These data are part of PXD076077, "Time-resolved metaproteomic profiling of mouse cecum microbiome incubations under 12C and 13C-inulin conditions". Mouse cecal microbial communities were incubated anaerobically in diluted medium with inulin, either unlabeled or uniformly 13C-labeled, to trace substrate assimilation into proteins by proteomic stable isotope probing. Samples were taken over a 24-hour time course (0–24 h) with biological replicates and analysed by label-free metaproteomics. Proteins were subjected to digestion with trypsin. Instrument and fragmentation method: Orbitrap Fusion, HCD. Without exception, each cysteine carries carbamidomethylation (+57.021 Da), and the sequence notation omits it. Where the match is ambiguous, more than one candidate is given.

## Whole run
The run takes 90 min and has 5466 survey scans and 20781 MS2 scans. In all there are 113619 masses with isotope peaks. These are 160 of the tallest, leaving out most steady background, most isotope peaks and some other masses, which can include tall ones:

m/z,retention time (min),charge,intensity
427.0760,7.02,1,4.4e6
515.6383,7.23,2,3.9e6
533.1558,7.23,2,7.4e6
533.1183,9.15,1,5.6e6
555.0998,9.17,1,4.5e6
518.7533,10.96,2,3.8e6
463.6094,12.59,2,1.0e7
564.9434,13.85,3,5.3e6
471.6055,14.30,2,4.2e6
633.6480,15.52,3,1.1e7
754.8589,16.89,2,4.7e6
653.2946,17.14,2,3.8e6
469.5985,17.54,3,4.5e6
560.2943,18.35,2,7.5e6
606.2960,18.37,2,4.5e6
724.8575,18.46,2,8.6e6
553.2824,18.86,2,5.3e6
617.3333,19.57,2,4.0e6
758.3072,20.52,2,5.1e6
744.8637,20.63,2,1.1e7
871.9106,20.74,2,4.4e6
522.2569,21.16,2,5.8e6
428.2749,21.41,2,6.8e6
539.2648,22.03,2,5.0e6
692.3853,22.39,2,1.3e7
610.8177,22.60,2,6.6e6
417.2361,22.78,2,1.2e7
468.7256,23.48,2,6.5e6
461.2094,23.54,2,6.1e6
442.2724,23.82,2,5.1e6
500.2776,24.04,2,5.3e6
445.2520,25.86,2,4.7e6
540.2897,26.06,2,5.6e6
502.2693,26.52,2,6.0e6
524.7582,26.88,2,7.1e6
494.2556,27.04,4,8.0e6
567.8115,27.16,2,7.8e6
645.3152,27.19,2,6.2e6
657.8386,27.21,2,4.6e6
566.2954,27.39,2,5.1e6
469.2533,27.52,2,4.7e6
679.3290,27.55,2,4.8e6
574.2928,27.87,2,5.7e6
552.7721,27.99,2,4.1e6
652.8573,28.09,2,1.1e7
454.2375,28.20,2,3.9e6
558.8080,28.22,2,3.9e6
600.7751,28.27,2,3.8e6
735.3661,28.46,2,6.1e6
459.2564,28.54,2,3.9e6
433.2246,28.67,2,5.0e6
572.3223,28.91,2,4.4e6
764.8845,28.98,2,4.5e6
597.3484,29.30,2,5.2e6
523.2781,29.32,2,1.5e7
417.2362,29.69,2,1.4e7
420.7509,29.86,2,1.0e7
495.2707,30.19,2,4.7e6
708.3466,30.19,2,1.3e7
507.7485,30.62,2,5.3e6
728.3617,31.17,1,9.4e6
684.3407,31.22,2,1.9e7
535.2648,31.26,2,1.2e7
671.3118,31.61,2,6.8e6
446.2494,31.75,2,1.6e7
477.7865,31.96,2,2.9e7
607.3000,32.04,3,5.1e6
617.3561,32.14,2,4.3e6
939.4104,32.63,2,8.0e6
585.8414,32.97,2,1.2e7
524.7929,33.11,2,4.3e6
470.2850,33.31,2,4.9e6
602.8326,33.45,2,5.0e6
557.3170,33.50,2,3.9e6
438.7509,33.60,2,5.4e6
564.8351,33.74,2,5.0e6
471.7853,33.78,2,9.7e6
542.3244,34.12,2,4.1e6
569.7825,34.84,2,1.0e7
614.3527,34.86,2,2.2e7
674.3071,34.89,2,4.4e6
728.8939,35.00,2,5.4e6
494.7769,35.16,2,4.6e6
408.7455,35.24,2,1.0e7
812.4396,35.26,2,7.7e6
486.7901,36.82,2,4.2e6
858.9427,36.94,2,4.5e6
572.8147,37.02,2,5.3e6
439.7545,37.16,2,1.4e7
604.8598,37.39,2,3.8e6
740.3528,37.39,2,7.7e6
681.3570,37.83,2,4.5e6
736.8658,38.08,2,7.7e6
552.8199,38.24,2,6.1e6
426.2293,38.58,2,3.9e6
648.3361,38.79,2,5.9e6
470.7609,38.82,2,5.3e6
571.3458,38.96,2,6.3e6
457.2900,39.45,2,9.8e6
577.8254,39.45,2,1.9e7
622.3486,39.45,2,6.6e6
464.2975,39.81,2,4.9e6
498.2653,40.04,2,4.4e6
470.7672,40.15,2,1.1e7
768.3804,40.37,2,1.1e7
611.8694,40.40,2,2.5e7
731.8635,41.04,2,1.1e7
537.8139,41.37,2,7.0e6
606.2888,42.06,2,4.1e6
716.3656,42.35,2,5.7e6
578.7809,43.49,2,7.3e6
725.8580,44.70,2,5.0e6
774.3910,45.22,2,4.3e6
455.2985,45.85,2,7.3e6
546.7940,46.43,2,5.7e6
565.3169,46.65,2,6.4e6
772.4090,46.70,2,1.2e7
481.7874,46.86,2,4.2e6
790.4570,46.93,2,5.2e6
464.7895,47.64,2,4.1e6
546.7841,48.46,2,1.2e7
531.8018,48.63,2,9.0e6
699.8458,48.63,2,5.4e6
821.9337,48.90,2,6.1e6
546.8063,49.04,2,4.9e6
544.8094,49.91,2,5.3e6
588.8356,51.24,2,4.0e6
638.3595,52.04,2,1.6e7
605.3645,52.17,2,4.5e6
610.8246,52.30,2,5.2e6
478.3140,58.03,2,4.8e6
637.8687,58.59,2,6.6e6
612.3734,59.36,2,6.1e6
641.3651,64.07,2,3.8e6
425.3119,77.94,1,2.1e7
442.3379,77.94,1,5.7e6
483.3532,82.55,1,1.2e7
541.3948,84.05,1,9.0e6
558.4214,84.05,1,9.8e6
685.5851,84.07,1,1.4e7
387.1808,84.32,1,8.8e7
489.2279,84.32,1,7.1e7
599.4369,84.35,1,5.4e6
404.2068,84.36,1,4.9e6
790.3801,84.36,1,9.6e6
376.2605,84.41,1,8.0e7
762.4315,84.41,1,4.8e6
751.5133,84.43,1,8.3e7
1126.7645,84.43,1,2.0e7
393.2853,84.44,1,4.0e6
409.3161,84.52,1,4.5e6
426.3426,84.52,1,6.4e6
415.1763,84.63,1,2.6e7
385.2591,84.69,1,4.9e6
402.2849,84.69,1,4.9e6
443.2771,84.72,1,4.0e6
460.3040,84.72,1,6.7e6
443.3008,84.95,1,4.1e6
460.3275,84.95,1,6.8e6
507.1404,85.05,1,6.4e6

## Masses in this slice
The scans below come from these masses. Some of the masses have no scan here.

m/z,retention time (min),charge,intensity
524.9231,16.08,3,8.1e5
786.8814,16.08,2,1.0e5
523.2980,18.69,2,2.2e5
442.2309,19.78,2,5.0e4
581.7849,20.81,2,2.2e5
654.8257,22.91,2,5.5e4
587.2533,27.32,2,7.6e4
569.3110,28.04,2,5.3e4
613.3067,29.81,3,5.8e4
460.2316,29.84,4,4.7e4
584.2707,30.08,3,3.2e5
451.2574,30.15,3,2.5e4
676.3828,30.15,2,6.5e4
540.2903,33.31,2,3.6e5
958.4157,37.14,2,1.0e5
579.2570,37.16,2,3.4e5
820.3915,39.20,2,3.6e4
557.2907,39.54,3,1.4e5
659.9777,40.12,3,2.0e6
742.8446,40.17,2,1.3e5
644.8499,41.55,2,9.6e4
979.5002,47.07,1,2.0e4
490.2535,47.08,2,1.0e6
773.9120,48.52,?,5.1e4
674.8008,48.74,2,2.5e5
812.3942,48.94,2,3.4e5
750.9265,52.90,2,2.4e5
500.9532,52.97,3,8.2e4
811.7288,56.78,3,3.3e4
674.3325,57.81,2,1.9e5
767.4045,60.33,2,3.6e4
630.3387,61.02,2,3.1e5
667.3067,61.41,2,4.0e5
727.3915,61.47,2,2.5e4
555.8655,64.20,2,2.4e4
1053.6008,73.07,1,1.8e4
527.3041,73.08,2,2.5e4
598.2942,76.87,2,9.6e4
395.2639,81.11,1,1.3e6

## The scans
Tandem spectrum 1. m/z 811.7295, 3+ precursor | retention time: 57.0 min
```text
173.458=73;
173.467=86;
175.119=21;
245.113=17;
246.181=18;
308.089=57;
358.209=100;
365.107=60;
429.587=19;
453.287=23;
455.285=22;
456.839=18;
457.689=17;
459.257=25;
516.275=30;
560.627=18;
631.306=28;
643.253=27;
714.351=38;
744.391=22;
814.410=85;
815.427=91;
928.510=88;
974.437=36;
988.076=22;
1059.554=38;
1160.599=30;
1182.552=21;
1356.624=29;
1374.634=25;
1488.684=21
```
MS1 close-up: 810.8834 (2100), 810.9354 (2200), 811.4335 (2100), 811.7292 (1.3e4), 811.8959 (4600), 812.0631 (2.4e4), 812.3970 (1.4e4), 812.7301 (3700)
Ranked matches: {"GLDPHDQPNIDATMIALDGTPNK": "highly likely, 90%"}
Ions assigned: 358.209: y3, 459.257: y4, 516.275: y5, 631.306: y6, 744.391: y7, 815.427: y8, 928.510: y9, 974.437: b9, 1059.554: y10, 1160.599: y11, 1356.624: b13-H2O, 1374.634: b13

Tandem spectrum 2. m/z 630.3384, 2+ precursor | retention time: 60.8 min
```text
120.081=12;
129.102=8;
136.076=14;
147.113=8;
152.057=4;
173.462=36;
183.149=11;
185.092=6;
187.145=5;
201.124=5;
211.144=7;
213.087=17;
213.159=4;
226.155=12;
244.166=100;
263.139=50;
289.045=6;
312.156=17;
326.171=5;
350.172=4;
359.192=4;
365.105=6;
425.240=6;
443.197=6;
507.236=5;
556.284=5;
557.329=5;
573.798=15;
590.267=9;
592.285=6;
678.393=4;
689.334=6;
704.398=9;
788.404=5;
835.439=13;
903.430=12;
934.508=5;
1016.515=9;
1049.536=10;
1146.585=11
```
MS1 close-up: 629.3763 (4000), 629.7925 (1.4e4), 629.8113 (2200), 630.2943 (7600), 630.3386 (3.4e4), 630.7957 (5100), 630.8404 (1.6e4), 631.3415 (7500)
Ranked matches: {"IPDVMFVVDPK": "almost certain, 99%"}
Ions assigned: 120.081: imm. F, 129.102: y1-H2O, 147.113: y1, 183.149: a2, 185.092: internal PD-CO, 211.144: b2, 213.087: internal PD, 226.155: y2-H2O, 244.166: y2, 312.156: internal PDV, 326.171: b3, 359.192: y3, 425.240: b4, 443.197: internal PDVM, 556.284: b5, 557.329: y5, 573.798: y10^2+, 590.267: internal PDVMF, 689.334: internal PDVMFV, 704.398: y6, 835.439: y7, 934.508: y8, 1016.515: b9, 1049.536: y9, 1146.585: y10

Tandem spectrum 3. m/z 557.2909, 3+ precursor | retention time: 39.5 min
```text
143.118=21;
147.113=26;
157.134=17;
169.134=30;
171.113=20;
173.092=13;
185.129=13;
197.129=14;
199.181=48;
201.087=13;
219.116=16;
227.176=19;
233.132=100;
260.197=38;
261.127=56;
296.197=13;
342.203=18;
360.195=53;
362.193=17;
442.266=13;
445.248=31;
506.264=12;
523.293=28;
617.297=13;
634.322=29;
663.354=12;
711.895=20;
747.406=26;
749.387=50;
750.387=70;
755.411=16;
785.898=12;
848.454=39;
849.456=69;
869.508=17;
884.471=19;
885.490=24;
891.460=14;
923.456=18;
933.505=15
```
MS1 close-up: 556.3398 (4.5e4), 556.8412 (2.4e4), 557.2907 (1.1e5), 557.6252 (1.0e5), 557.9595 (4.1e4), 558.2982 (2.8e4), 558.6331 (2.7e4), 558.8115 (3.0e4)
Ranked matches: {"VAGTHDGITAIQMDIK": "highly likely, 90%"}
Ions assigned: 143.118: a2, 147.113: y1, 171.113: b2, 260.197: y2, 506.264: y4, 617.297: y5-NH3, 634.322: y5, 747.406: y6, 785.898: y15^2+, 923.456: b10

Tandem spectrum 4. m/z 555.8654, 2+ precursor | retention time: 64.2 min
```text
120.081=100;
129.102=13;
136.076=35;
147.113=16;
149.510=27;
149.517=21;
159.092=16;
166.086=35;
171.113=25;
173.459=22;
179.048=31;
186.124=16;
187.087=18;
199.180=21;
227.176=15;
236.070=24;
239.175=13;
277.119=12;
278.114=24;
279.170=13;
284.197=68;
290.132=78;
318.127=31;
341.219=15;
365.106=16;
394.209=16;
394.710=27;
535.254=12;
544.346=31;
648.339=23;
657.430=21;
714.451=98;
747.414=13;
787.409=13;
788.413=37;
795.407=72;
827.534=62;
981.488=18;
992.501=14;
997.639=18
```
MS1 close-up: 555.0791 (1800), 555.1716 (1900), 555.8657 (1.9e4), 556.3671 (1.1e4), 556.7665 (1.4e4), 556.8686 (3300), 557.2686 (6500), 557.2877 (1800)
Ranked matches: {"LGIIGLGAIGVK": "almost certain, 99%"}
Ions assigned: 129.102: y1-H2O, 147.113: y1, 171.113: b2, 284.197: b3, 341.219: internal GIIG, 544.346: y6, 657.430: y7, 714.451: y8, 827.534: y9, 997.639: y11

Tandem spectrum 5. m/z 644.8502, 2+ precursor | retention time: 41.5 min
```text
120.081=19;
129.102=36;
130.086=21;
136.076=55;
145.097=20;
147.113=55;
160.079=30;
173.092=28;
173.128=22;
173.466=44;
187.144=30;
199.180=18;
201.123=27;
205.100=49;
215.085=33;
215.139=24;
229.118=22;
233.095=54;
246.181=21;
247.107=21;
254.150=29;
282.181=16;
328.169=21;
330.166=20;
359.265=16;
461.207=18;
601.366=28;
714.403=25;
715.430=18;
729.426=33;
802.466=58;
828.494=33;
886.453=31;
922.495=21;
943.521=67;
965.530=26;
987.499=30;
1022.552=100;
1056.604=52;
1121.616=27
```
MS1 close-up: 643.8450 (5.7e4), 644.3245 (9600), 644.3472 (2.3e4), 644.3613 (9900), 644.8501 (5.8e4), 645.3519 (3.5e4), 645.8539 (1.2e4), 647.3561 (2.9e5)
Ranked matches: {"MTLDVQNQLVK": "almost certain, 99%"}
Ions assigned: 129.102: y1-H2O, 130.086: y1-NH3, 147.113: y1, 205.100: a2, 215.085: b2-H2O, 233.095: b2, 246.181: y2, 328.169: b3-H2O, 330.166: internal TLD, 359.265: y3, 461.207: b4, 601.366: y5, 729.426: y6, 828.494: y7, 943.521: y8, 1056.604: y9

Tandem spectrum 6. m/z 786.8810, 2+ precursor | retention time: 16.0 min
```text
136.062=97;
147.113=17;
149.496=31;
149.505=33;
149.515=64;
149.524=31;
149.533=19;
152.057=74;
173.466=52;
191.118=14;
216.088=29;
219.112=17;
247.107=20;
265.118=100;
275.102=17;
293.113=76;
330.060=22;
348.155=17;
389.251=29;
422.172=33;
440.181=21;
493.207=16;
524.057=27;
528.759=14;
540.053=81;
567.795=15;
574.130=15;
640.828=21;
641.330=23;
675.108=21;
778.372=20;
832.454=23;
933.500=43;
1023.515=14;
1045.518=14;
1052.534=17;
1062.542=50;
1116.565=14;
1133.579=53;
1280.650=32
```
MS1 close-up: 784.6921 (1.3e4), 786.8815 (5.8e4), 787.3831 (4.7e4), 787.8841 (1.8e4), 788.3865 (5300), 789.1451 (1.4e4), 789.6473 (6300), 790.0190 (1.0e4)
Ranked matches: {"EYFAETNETVNKK": "almost certain, 99%"}
Ions assigned: 147.113: y1, 191.118: internal FA-CO, 219.112: internal FA, 265.118: a2, 275.102: b2-H2O, 293.113: b2, 348.155: internal FAE, 389.251: y3, 422.172: b3-H2O, 440.181: b3, 493.207: b4-H2O, 640.828: y11^2+, 641.330: y11^2+ 13C, 778.372: prec-NH3^2+, 832.454: y7, 933.500: y8, 1045.518: y9-NH3, 1062.542: y9, 1133.579: y10, 1280.650: y11

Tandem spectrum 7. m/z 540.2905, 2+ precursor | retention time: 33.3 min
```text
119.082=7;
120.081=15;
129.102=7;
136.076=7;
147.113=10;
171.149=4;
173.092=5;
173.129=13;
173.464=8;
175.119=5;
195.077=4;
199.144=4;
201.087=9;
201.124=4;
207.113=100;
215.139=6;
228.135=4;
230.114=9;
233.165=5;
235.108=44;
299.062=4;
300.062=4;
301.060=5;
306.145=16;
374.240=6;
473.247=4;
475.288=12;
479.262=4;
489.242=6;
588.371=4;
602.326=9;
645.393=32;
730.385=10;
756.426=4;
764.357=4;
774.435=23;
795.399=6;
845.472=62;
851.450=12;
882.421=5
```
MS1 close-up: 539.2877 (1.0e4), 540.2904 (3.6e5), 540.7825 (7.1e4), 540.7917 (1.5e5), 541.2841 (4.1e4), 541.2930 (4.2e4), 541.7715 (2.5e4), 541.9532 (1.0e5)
Ranked matches: {"SFAEGITGAVK": "almost certain, 99%"}
Ions assigned: 120.081: imm. F, 129.102: y1-H2O, 147.113: y1, 173.092: internal AE-CO, 201.087: internal AE, 207.113: a2, 215.139: internal IT, 228.135: internal GAV, 230.114: internal TGA, 235.108: b2, 306.145: b3, 374.240: y4, 475.288: y5, 588.371: y6, 645.393: y7, 756.426: y8-H2O, 774.435: y8, 845.472: y9

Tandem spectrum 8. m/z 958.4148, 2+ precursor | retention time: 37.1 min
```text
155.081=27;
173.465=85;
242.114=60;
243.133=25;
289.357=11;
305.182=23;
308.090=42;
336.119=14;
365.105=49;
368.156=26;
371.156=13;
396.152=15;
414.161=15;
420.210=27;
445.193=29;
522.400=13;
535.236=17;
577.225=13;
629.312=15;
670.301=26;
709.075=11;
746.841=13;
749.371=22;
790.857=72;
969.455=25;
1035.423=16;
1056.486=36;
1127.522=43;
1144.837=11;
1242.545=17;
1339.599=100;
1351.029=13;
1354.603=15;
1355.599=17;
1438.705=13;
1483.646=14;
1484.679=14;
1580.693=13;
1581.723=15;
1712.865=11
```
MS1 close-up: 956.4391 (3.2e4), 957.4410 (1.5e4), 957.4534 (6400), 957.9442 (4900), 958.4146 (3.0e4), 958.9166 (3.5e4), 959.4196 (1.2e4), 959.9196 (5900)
Ranked matches: {"GDYPGSPDASGYTLDDGTK": "almost certain, 99%"}
Ions assigned: 155.081: internal PG, 242.114: internal PGS, 305.182: y3, 336.119: b3, 371.156: internal SPDA, 420.210: y4, 445.193: internal TLDD, 535.236: y5, 577.225: b6, 670.301: y13^2+, 749.371: y7, 790.857: y16^2+, 969.455: y9, 1056.486: y10, 1127.522: y11, 1242.545: y12, 1339.599: y13, 1483.646: y15

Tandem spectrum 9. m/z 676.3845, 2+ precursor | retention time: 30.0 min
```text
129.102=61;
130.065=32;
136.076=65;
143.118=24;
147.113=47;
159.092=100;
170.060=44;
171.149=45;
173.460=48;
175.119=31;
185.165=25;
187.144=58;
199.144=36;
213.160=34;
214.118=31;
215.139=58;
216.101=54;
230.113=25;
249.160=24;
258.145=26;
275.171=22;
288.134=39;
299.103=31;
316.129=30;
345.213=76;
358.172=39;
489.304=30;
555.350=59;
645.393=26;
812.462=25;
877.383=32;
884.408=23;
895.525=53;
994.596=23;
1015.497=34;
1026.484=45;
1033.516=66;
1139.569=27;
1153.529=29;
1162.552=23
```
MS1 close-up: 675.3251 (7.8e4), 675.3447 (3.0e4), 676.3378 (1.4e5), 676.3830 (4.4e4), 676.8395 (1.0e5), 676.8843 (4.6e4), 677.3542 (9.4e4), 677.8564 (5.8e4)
Ranked matches: {"TGAQVSGPVPLPTK": "highly likely, 90%"}
Ions assigned: 129.102: y1-H2O, 147.113: y1, 230.113: b3, 345.213: y3, 358.172: b4, 555.350: y5, 895.525: y9, 994.596: y10

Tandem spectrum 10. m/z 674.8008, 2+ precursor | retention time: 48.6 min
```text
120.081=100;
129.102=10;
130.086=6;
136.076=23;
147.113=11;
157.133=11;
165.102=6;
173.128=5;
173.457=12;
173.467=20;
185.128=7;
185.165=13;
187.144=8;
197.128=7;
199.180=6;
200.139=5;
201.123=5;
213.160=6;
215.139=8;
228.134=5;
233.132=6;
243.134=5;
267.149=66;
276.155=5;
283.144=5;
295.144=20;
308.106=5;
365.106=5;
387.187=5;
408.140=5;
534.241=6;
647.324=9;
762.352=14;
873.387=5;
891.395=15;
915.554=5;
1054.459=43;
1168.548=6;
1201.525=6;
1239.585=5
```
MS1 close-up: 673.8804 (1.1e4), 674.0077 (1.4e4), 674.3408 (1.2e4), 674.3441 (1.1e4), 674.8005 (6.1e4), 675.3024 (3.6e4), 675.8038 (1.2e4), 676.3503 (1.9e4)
Ranked matches: {"FFYEDLEEEK": "almost certain, 99%"}
Ions assigned: 120.081: imm. F, 129.102: y1-H2O, 130.086: y1-NH3, 136.076: imm. Y, 147.113: y1, 215.139: internal LE-CO, 243.134: internal LE, 267.149: a2, 276.155: y2, 295.144: b2, 387.187: y3-H2O, 408.140: internal YED, 534.241: y4, 647.324: y5, 762.352: y6, 873.387: y7-H2O, 891.395: y7, 1054.459: y8, 1201.525: y9

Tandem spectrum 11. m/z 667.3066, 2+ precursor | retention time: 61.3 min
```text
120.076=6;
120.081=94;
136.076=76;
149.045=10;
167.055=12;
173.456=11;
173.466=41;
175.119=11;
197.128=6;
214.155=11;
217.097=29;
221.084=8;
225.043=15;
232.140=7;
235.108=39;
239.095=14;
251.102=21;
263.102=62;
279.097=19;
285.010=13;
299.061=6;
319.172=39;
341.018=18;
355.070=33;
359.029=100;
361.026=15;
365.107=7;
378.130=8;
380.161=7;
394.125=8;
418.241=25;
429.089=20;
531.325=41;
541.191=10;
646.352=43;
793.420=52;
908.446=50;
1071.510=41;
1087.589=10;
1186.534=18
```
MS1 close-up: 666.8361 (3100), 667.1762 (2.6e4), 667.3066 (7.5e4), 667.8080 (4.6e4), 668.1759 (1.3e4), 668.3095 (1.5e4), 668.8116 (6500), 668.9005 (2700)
Ranked matches: {"FDYDFDLVSGR": "almost certain, 99%"}
Ions assigned: 120.081: imm. F, 136.076: imm. Y, 175.119: y1, 232.140: y2, 235.108: a2, 251.102: internal DY-CO, 263.102: b2, 279.097: internal DY, 319.172: y3, 378.130: internal DFD, 394.125: internal DYD, 418.241: y4, 531.325: y5, 541.191: b4, 646.352: y6, 793.420: y7, 908.446: y8, 1071.510: y9, 1186.534: y10

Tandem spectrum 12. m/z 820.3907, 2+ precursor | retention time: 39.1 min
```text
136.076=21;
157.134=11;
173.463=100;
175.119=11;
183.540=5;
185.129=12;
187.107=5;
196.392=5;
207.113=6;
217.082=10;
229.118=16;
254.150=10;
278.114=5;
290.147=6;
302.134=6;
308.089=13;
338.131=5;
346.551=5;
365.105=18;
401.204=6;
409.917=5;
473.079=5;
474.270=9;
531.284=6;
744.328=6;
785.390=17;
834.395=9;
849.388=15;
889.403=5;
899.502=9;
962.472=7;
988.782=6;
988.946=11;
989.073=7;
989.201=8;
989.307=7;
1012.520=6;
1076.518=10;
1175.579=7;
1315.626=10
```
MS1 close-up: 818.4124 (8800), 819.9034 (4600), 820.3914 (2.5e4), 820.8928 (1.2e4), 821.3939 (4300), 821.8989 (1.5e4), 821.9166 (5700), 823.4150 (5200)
Ranked matches: {"ALSEYNLGNGM[Oxidation]ALDR": "almost certain, 99%"}
Ions assigned: 136.076: imm. Y, 157.134: a2, 175.119: y1, 185.129: b2, 254.150: b3-H2O, 290.147: y2, 401.204: b4, 474.270: y4, 785.390: y8-CH4SO, 849.388: y8, 1012.520: y10-CH4SO, 1076.518: y10, 1175.579: y11-CH4SO

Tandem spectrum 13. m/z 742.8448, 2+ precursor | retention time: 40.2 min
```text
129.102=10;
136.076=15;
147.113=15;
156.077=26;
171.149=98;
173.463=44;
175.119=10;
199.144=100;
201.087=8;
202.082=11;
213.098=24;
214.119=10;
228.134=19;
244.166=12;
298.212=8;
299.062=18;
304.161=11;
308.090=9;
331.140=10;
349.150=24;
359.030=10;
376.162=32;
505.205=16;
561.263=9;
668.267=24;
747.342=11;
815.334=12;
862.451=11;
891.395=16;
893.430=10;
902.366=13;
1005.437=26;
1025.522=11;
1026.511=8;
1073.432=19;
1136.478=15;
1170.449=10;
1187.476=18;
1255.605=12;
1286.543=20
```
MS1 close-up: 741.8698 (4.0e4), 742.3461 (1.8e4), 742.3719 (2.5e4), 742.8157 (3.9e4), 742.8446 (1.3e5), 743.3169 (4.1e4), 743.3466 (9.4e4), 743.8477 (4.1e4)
Ranked matches: {"VVVNGNSFYEYGH": "almost certain, 99%"}
Ions assigned: 136.076: imm. Y, 156.077: y1, 171.149: a2, 199.144: b2, 202.082: internal NS, 213.098: y2, 214.119: internal VN, 298.212: b3, 331.140: internal NSF-H2O, 349.150: internal NSF, 376.162: y3, 505.205: y4, 668.267: y5, 815.334: y6, 902.366: y7, 1073.432: y9, 1170.449: y10-NH3, 1187.476: y10, 1286.543: y11

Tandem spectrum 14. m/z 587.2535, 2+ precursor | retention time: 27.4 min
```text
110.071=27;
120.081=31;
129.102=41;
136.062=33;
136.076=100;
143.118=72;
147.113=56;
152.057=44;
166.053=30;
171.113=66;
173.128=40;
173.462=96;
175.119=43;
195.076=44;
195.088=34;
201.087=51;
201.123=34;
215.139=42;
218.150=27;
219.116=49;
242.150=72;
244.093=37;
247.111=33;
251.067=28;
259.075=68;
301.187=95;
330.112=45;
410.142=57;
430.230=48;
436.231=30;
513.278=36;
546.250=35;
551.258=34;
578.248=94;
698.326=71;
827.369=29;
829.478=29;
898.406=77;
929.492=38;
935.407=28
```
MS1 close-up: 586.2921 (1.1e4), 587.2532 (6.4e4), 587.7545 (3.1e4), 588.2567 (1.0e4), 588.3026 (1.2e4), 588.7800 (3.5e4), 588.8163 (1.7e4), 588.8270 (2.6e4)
Ranked matches: {"QM[Oxidation]AEFDNFR": "almost certain, 99%"}
Ions assigned: 120.081: imm. F, 175.119: y1, 259.075: b2-NH3, 330.112: b3-NH3, 436.231: y3, 551.258: y4, 578.248: prec-H2O^2+, 698.326: y5, 827.369: y6, 898.406: y7

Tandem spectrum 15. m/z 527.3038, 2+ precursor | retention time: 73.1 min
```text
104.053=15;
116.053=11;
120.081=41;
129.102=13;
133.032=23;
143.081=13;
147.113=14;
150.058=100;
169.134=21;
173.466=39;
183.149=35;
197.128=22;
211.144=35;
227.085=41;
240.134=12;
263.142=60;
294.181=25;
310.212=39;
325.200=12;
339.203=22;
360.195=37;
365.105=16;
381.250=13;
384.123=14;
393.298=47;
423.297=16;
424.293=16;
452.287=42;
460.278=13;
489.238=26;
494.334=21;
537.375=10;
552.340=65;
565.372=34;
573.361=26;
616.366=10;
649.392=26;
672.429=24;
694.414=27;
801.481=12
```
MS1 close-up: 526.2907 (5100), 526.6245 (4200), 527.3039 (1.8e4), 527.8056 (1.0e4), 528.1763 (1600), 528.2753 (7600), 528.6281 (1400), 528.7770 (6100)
Ranked matches: {"AAPVLLEPIM": "almost certain, 99%"}
Ions assigned: 104.053: imm. M, 143.081: b2, 150.058: y1, 240.134: b3, 263.142: y2, 310.212: internal PVL, 339.203: b4, 360.195: y3, 381.250: internal APVL, 423.297: internal PVLL, 424.293: a5, 452.287: b5, 489.238: y4, 537.375: a6, 552.340: internal PVLLE, 565.372: b6, 649.392: internal PVLLEP, 694.414: b7

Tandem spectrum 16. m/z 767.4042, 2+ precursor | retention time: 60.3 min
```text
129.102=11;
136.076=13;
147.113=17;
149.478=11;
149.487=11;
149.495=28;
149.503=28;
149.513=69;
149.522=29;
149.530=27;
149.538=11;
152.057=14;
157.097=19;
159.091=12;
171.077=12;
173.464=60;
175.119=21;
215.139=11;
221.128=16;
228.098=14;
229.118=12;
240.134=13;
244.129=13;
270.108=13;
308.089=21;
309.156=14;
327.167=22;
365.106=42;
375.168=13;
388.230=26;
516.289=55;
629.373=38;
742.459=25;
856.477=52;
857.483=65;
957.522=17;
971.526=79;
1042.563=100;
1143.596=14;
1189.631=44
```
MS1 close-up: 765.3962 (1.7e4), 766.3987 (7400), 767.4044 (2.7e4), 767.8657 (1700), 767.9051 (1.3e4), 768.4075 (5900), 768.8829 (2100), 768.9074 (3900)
Ranked matches: {"VGSTFANDLLQNVR": "almost certain, 99%"}
Ions assigned: 129.102: a2, 157.097: b2, 175.119: y1, 229.118: internal DL, 244.129: b3, 327.167: b4-H2O, 388.230: y3, 516.289: y4, 629.373: y5, 742.459: y6, 857.483: y7, 971.526: y8, 1042.563: y9, 1189.631: y10

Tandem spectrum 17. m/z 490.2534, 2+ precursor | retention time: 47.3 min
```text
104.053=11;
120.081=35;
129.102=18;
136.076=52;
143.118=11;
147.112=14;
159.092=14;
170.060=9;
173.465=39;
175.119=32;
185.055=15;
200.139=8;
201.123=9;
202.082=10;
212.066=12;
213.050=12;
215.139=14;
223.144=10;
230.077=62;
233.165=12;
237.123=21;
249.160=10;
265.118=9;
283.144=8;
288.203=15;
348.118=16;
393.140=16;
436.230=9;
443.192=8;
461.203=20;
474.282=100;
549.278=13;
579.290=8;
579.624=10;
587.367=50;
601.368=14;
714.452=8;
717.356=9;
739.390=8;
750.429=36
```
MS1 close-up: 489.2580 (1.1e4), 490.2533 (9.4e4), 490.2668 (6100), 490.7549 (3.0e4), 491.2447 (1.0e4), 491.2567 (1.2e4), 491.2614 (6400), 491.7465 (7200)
Ranked matches: {"DNYIWIR": "almost certain, 99%"}
Ions assigned: 136.076: imm. Y, 159.092: imm. W, 175.119: y1, 202.082: a2, 212.066: b2-H2O, 213.050: b2-NH3, 230.077: b2, 288.203: y2, 393.140: b3, 474.282: y3, 587.367: y4, 750.429: y5

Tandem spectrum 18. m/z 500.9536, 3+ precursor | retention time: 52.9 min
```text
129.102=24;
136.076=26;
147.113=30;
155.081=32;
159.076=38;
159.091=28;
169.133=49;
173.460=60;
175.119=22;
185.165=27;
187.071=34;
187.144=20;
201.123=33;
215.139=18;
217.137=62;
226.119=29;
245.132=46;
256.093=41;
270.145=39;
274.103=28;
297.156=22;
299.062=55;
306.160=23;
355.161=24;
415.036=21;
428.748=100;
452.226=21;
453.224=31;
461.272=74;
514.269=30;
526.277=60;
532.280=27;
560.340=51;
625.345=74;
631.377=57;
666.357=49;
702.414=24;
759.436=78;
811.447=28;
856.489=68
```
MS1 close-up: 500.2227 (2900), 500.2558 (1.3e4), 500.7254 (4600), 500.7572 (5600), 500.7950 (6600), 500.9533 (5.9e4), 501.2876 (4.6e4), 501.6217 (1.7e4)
Ranked matches: {"IMLSSLPGAAVSQVK": "almost certain, 99%"}
Ions assigned: 129.102: y1-H2O, 147.113: y1, 155.081: internal PG, 201.123: internal LS, 217.137: a2, 226.119: internal PGA, 245.132: b2, 297.156: internal PGAA, 428.748: y9^2+, 461.272: y4, 514.269: b5-H2O, 532.280: b5, 560.340: y5, 631.377: y6, 702.414: y7, 759.436: y8, 856.489: y9

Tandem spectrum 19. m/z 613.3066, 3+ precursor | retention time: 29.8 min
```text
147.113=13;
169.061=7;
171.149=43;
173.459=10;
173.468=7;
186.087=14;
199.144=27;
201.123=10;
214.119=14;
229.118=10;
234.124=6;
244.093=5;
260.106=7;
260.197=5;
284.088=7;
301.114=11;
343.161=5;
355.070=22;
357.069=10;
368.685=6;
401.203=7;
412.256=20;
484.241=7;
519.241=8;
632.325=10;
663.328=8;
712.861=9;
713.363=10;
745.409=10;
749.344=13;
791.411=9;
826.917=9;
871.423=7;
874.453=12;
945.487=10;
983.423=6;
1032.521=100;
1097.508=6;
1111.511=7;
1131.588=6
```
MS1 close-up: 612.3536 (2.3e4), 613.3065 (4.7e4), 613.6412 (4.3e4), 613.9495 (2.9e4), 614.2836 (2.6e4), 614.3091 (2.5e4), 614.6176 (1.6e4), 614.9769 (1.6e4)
Ranked matches: {"GQDLVTLCSACHHVIK": "highly likely, 90%"}
Ions assigned: 147.113: y1, 169.061: b2-NH3, 186.087: b2, 260.197: y2, 284.088: b3-NH3, 301.114: b3, 663.328: y11^2+, 712.861: y12^2+, 713.363: y12^2+ 13C, 826.917: y14^2+, 1111.511: y9

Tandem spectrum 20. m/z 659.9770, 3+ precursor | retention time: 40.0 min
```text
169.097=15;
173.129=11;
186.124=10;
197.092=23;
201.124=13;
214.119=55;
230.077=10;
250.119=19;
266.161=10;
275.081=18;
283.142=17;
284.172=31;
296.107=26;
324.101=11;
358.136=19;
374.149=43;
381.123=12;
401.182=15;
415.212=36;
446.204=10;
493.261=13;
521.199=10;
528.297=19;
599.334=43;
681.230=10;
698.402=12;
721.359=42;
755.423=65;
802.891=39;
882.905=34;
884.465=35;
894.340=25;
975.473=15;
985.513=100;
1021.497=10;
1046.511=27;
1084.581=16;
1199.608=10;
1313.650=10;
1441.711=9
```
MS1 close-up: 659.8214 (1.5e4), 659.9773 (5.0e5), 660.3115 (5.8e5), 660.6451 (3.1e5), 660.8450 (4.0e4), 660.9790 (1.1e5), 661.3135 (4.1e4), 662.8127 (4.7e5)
Ranked matches: none found

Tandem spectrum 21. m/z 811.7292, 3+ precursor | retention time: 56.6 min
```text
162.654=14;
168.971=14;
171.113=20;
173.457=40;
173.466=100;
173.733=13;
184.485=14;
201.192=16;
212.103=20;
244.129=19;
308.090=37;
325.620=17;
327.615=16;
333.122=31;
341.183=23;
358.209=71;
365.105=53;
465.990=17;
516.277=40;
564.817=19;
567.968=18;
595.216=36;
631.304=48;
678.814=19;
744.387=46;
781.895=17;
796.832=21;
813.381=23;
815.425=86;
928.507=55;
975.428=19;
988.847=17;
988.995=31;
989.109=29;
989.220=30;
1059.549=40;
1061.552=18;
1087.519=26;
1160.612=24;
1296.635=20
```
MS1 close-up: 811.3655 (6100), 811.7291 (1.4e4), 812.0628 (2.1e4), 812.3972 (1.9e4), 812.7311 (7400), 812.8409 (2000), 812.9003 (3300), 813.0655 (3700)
Same precursor as scan 1 and at about the same time. The peaks in common include scan 1's y3, y5, y6, y7, y8, y9 and y10.
Ranked matches: {"GLDPHDQPNIDATMIALDGTPNK": "highly likely, 90%"}
Ions assigned: 171.113: b2, 212.103: internal PN, 244.129: y2-NH3, 341.183: y3-NH3, 358.209: y3, 516.277: y5, 631.304: y6, 678.814: b13-H2O^2+, 744.387: y7, 815.425: y8, 928.507: y9, 1059.549: y10, 1087.519: b10

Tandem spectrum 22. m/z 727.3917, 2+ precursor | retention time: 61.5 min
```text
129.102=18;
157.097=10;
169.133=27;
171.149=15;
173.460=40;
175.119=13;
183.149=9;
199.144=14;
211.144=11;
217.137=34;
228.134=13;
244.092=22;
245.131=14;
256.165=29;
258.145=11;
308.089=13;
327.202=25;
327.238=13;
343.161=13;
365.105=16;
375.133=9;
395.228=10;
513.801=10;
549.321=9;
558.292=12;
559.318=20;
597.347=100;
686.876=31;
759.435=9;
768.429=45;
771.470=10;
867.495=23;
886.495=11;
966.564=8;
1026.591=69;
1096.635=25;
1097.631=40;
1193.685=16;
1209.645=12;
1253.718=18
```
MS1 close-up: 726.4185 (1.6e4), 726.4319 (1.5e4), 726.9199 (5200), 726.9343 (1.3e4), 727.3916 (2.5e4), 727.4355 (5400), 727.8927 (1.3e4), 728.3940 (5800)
Ranked matches: {"IMDQVVPIYFTK": "almost certain, 99%"}
Ions assigned: 129.102: y1-H2O, 217.137: a2, 245.131: b2, 395.228: y3, 558.292: y4, 768.429: y6, 867.495: y7, 966.564: y8, 1209.645: y10

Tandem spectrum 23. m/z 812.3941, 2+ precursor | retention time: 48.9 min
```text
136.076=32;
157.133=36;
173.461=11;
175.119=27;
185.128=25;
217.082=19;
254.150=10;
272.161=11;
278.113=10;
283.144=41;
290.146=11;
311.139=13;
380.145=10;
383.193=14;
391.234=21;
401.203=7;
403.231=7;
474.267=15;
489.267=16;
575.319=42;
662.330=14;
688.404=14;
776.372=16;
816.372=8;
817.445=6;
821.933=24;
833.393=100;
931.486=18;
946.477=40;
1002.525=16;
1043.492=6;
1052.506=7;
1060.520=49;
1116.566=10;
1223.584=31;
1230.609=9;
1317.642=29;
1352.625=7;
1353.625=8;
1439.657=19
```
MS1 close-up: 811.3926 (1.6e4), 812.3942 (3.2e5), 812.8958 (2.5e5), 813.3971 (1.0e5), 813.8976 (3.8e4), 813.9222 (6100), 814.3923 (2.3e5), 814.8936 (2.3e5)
Against scan 12, this peptide measures about 15.99 Da lighter. The peaks in common include that scan's b2, b4, y1, y2 and y4. Shifted by that mass: that scan's y8 to 833.393, y10 to 1060.520.
Ranked matches: {"ALSEYNLGNGMALDR": "almost certain, 99%"}
Ions assigned: 136.076: imm. Y, 157.133: a2, 175.119: y1, 185.128: b2, 217.082: internal SE, 254.150: b3-H2O, 272.161: b3, 278.113: internal YN, 290.146: y2, 380.145: internal SEY, 383.193: b4-H2O, 401.203: b4, 403.231: y3, 474.267: y4, 662.330: y6, 776.372: y7, 816.372: y8-NH3, 833.393: y8, 946.477: y9, 1043.492: y10-NH3, 1060.520: y10, 1223.584: y11, 1352.625: y12, 1353.625: y12 13C, 1439.657: y13

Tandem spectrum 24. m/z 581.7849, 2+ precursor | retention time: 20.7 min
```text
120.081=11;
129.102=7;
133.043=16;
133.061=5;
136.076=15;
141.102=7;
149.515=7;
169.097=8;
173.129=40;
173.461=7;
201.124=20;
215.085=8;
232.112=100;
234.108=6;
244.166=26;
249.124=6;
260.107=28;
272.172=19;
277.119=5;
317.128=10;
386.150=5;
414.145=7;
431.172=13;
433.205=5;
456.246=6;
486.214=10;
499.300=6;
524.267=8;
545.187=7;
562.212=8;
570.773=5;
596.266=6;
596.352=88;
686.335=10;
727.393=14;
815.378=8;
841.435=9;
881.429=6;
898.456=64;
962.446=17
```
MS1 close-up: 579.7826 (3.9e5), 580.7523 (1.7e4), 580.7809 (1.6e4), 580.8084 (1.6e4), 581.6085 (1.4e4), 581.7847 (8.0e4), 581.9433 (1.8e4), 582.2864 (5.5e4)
Ranked matches: {"VTFETEPDPK": "almost certain, 99%"}
Ions assigned: 120.081: imm. F, 129.102: y1-H2O, 173.129: a2, 201.124: b2, 244.166: y2, 456.246: y4, 686.335: y6, 815.378: y7, 962.446: y8

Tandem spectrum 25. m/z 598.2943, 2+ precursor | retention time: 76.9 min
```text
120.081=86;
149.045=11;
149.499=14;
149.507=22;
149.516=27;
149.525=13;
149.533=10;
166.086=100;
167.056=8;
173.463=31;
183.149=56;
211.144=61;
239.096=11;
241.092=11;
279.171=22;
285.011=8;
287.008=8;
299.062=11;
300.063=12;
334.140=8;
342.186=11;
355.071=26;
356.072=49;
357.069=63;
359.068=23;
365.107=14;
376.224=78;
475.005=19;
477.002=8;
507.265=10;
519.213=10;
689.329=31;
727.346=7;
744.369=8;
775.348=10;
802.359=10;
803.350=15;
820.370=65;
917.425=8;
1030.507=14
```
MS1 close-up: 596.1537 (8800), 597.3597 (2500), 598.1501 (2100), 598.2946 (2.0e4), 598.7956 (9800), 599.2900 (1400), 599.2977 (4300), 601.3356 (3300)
Ranked matches: {"LGFEGGQMPLF": "more likely than not, 80%"}
Ions assigned: 120.081: imm. F, 166.086: y1, 183.149: internal PL-CO, 211.144: internal PL, 279.171: y2, 334.140: internal GFE, 342.186: internal MPL, 376.224: y3, 507.265: y4, 689.329: b7, 802.359: b8-H2O, 803.350: b8-NH3, 820.370: b8, 917.425: b9, 1030.507: b10

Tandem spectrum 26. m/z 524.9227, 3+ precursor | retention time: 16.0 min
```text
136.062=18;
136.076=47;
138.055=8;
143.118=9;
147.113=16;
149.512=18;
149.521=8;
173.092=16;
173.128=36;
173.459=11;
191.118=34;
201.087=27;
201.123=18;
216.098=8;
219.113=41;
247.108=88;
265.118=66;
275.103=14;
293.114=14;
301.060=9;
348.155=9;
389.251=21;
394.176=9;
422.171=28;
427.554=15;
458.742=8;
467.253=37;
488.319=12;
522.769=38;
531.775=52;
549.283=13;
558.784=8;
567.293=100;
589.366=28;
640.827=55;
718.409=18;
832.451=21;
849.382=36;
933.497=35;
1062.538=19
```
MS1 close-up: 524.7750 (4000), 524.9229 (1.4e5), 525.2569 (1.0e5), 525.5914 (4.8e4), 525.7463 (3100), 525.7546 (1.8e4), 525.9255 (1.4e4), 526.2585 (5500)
The same neutral mass as scan 6, in a different charge state and at about the same time. Shared peaks include that scan's b2, y1, y3, y7, y8, y9 and y11^2+.
Ranked matches: {"EYFAETNETVNKK": "almost certain, 99%"}
Ions assigned: 136.076: imm. Y, 147.113: y1, 173.092: internal AE-CO, 173.128: internal TV-CO, 191.118: internal FA-CO, 201.087: internal AE, 201.123: internal TV, 216.098: internal TN, 219.113: internal FA, 265.118: a2, 275.103: b2-H2O, 293.114: b2, 348.155: internal FAE, 389.251: y3, 422.171: b3-H2O, 427.554: y11^3+, 458.742: y8-NH3^2+, 467.253: y8^2+, 488.319: y4, 522.769: y9-H2O^2+, 531.775: y9^2+, 558.784: y10-NH3^2+, 567.293: y10^2+, 589.366: y5, 640.827: y11^2+, 718.409: y6, 832.451: y7, 933.497: y8, 1062.538: y9

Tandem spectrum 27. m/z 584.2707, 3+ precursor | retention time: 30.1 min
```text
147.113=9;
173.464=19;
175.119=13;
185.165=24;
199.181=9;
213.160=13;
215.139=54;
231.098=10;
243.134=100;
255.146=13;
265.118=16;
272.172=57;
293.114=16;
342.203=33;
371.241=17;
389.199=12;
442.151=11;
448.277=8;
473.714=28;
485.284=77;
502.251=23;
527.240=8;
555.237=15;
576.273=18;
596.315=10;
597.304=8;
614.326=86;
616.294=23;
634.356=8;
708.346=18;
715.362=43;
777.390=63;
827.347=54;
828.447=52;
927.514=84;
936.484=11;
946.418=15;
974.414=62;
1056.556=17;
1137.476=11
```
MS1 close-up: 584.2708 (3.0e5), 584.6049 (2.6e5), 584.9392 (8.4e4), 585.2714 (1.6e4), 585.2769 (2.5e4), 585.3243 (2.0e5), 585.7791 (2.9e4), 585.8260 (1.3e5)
Ranked matches: {"GCSHITGGGFYENVPR": "almost certain, 99%"}
Ions assigned: 175.119: y1, 215.139: internal IT, 255.146: y2-NH3, 265.118: internal YE-CO, 272.172: y2, 293.114: internal YE, 371.241: y3, 389.199: y6^2+, 442.151: b4, 485.284: y4, 527.240: a5, 555.237: b5, 596.315: y5-H2O, 597.304: y5-NH3, 614.326: y5, 777.390: y6, 827.347: b9, 946.418: a10, 974.414: b10, 1137.476: b11

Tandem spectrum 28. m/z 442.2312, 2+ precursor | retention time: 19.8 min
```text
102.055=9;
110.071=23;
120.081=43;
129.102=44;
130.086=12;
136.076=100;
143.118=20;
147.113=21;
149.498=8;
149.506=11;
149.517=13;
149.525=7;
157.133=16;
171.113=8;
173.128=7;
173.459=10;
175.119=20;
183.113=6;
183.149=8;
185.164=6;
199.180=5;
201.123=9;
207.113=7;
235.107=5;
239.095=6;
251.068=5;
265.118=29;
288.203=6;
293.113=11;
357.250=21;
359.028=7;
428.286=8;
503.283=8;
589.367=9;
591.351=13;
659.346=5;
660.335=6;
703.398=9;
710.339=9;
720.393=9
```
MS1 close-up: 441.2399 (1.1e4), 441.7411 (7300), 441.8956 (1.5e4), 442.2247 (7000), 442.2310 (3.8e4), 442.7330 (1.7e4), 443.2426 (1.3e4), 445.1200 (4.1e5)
Ranked matches: {"YEYAPIK": "almost certain, 99%"}
Ions assigned: 102.055: imm. E, 129.102: y1-H2O, 130.086: y1-NH3, 136.076: imm. Y, 147.113: y1, 265.118: a2, 293.113: b2, 357.250: y3, 428.286: y4, 591.351: y5, 720.393: y6

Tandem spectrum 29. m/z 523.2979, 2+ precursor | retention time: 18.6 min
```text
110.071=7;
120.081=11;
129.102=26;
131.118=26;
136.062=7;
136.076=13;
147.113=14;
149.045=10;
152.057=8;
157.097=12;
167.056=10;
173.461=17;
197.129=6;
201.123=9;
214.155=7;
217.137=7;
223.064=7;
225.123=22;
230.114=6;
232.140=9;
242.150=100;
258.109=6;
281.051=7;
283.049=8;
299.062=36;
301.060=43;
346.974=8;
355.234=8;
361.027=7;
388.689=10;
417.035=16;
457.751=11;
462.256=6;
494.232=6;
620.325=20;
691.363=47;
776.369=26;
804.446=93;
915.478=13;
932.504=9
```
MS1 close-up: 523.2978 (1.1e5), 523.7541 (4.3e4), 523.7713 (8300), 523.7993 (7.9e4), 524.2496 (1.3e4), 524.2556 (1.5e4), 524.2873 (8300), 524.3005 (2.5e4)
Ranked matches: {"IQIASASVEK": "almost certain, 99%"}
Ions assigned: 129.102: y1-H2O, 147.113: y1, 214.155: a2, 225.123: b2-NH3, 230.114: internal ASA, 242.150: b2, 355.234: b3, 457.751: y9-H2O^2+, 462.256: y4, 620.325: y6, 691.363: y7, 804.446: y8, 915.478: y9-NH3, 932.504: y9

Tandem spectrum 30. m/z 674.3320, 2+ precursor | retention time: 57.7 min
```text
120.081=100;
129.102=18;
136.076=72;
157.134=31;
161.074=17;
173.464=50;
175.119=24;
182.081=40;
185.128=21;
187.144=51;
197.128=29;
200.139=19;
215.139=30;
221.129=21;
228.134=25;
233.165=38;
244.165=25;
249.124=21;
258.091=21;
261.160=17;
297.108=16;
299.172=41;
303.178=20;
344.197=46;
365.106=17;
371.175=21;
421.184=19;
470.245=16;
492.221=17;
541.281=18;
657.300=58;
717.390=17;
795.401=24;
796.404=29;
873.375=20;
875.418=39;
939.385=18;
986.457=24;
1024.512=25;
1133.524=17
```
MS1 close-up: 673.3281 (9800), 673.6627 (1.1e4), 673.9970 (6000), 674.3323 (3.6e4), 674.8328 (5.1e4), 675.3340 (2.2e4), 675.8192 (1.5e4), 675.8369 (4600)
Ranked matches: {"ITFIDTPGHEAF": "less likely, 30%", "ITFLDTPGHEAF": "less likely, 30%", "LTFLDTPGHEAF": "less likely, 30%"}
Ions assigned for the leading candidate: 120.081: imm. F, 187.144: a2, 197.128: b2-H2O, 215.139: b2, 344.197: b3-H2O, 421.184: internal PGHE, 492.221: internal PGHEA, 657.300: y6, 873.375: y8, 986.457: y9, 1133.524: y10

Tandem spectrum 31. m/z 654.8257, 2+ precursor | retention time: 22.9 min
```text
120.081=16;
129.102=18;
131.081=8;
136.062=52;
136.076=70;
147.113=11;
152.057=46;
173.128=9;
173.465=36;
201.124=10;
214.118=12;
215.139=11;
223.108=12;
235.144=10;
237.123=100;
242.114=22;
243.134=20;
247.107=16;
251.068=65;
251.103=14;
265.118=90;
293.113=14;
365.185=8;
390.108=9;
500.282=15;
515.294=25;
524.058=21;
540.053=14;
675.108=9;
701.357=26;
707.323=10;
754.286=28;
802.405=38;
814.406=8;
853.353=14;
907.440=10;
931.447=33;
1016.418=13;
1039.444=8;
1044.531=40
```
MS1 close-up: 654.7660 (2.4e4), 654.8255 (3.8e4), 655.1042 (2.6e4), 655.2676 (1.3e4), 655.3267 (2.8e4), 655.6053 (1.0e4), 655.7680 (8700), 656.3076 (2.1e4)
Ranked matches: {"TYLETGEPVGSR": "highly likely, 90%"}
Ions assigned: 136.076: imm. Y, 215.139: internal LE-CO, 237.123: a2, 243.134: internal LE, 247.107: b2-H2O, 265.118: b2, 515.294: y5, 701.357: y7, 802.405: y8, 931.447: y9, 1044.531: y10

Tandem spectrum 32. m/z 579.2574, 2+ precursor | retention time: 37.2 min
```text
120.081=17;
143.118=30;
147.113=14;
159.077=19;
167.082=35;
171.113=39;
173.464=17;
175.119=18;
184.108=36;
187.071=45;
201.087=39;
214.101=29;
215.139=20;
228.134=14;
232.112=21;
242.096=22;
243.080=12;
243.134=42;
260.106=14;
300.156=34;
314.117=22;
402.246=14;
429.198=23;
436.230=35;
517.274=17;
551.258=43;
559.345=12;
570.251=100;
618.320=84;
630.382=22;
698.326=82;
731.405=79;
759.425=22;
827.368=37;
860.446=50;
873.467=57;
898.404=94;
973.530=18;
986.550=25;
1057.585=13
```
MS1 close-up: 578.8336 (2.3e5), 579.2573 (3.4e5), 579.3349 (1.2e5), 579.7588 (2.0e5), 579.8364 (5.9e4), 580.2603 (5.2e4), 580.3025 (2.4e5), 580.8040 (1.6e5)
Against scan 14, this peptide measures about 15.99 Da lighter. The peaks in common include scan 14's y1, y3, y4, y5, y6 and y7.
Ranked matches: {"QMAEFDNFR": "almost certain, 99%"}
Ions assigned: 120.081: imm. F, 175.119: y1, 232.112: a2, 242.096: b2-H2O, 243.080: b2-NH3, 260.106: b2, 314.117: b3-NH3, 436.230: y3, 551.258: y4, 570.251: prec-H2O^2+, 698.326: y5, 827.368: y6, 898.404: y7

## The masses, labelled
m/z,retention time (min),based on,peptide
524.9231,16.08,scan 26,EYFAETNETVNKK
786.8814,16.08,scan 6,EYFAETNETVNKK
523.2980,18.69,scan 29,IQIASASVEK
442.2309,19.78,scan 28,YEYAPIK
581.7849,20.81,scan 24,VTFETEPDPK
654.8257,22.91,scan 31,TYLETGEPVGSR
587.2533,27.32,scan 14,QM[Oxidation]AEFDNFR
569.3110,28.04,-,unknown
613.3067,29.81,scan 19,GQDLVTLCSACHHVIK
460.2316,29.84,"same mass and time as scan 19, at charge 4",GQDLVTLCSACHHVIK
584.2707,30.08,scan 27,GCSHITGGGFYENVPR
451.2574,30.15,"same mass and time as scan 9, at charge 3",TGAQVSGPVPLPTK
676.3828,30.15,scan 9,TGAQVSGPVPLPTK
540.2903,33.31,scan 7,SFAEGITGAVK
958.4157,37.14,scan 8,GDYPGSPDASGYTLDDGTK
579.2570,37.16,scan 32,QMAEFDNFR
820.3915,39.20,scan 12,ALSEYNLGNGM[Oxidation]ALDR
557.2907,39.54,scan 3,VAGTHDGITAIQMDIK
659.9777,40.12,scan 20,unknown
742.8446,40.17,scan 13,VVVNGNSFYEYGH
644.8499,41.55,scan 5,MTLDVQNQLVK
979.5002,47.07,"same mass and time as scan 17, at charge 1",DNYIWIR
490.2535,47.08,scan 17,DNYIWIR
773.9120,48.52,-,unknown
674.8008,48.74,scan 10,FFYEDLEEEK
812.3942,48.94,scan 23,ALSEYNLGNGMALDR
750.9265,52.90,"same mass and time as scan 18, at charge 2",IMLSSLPGAAVSQVK
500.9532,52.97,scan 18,IMLSSLPGAAVSQVK
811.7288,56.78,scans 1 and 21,GLDPHDQPNIDATMIALDGTPNK
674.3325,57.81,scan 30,ITFIDTPGHEAF (I or L uncertain)
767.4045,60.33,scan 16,VGSTFANDLLQNVR
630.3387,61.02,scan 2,IPDVMFVVDPK
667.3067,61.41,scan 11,FDYDFDLVSGR
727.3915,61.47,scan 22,IMDQVVPIYFTK
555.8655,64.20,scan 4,LGIIGLGAIGVK
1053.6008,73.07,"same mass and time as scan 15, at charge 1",AAPVLLEPIM
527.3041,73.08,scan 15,AAPVLLEPIM
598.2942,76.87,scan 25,LGFEGGQMPLF (uncertain)
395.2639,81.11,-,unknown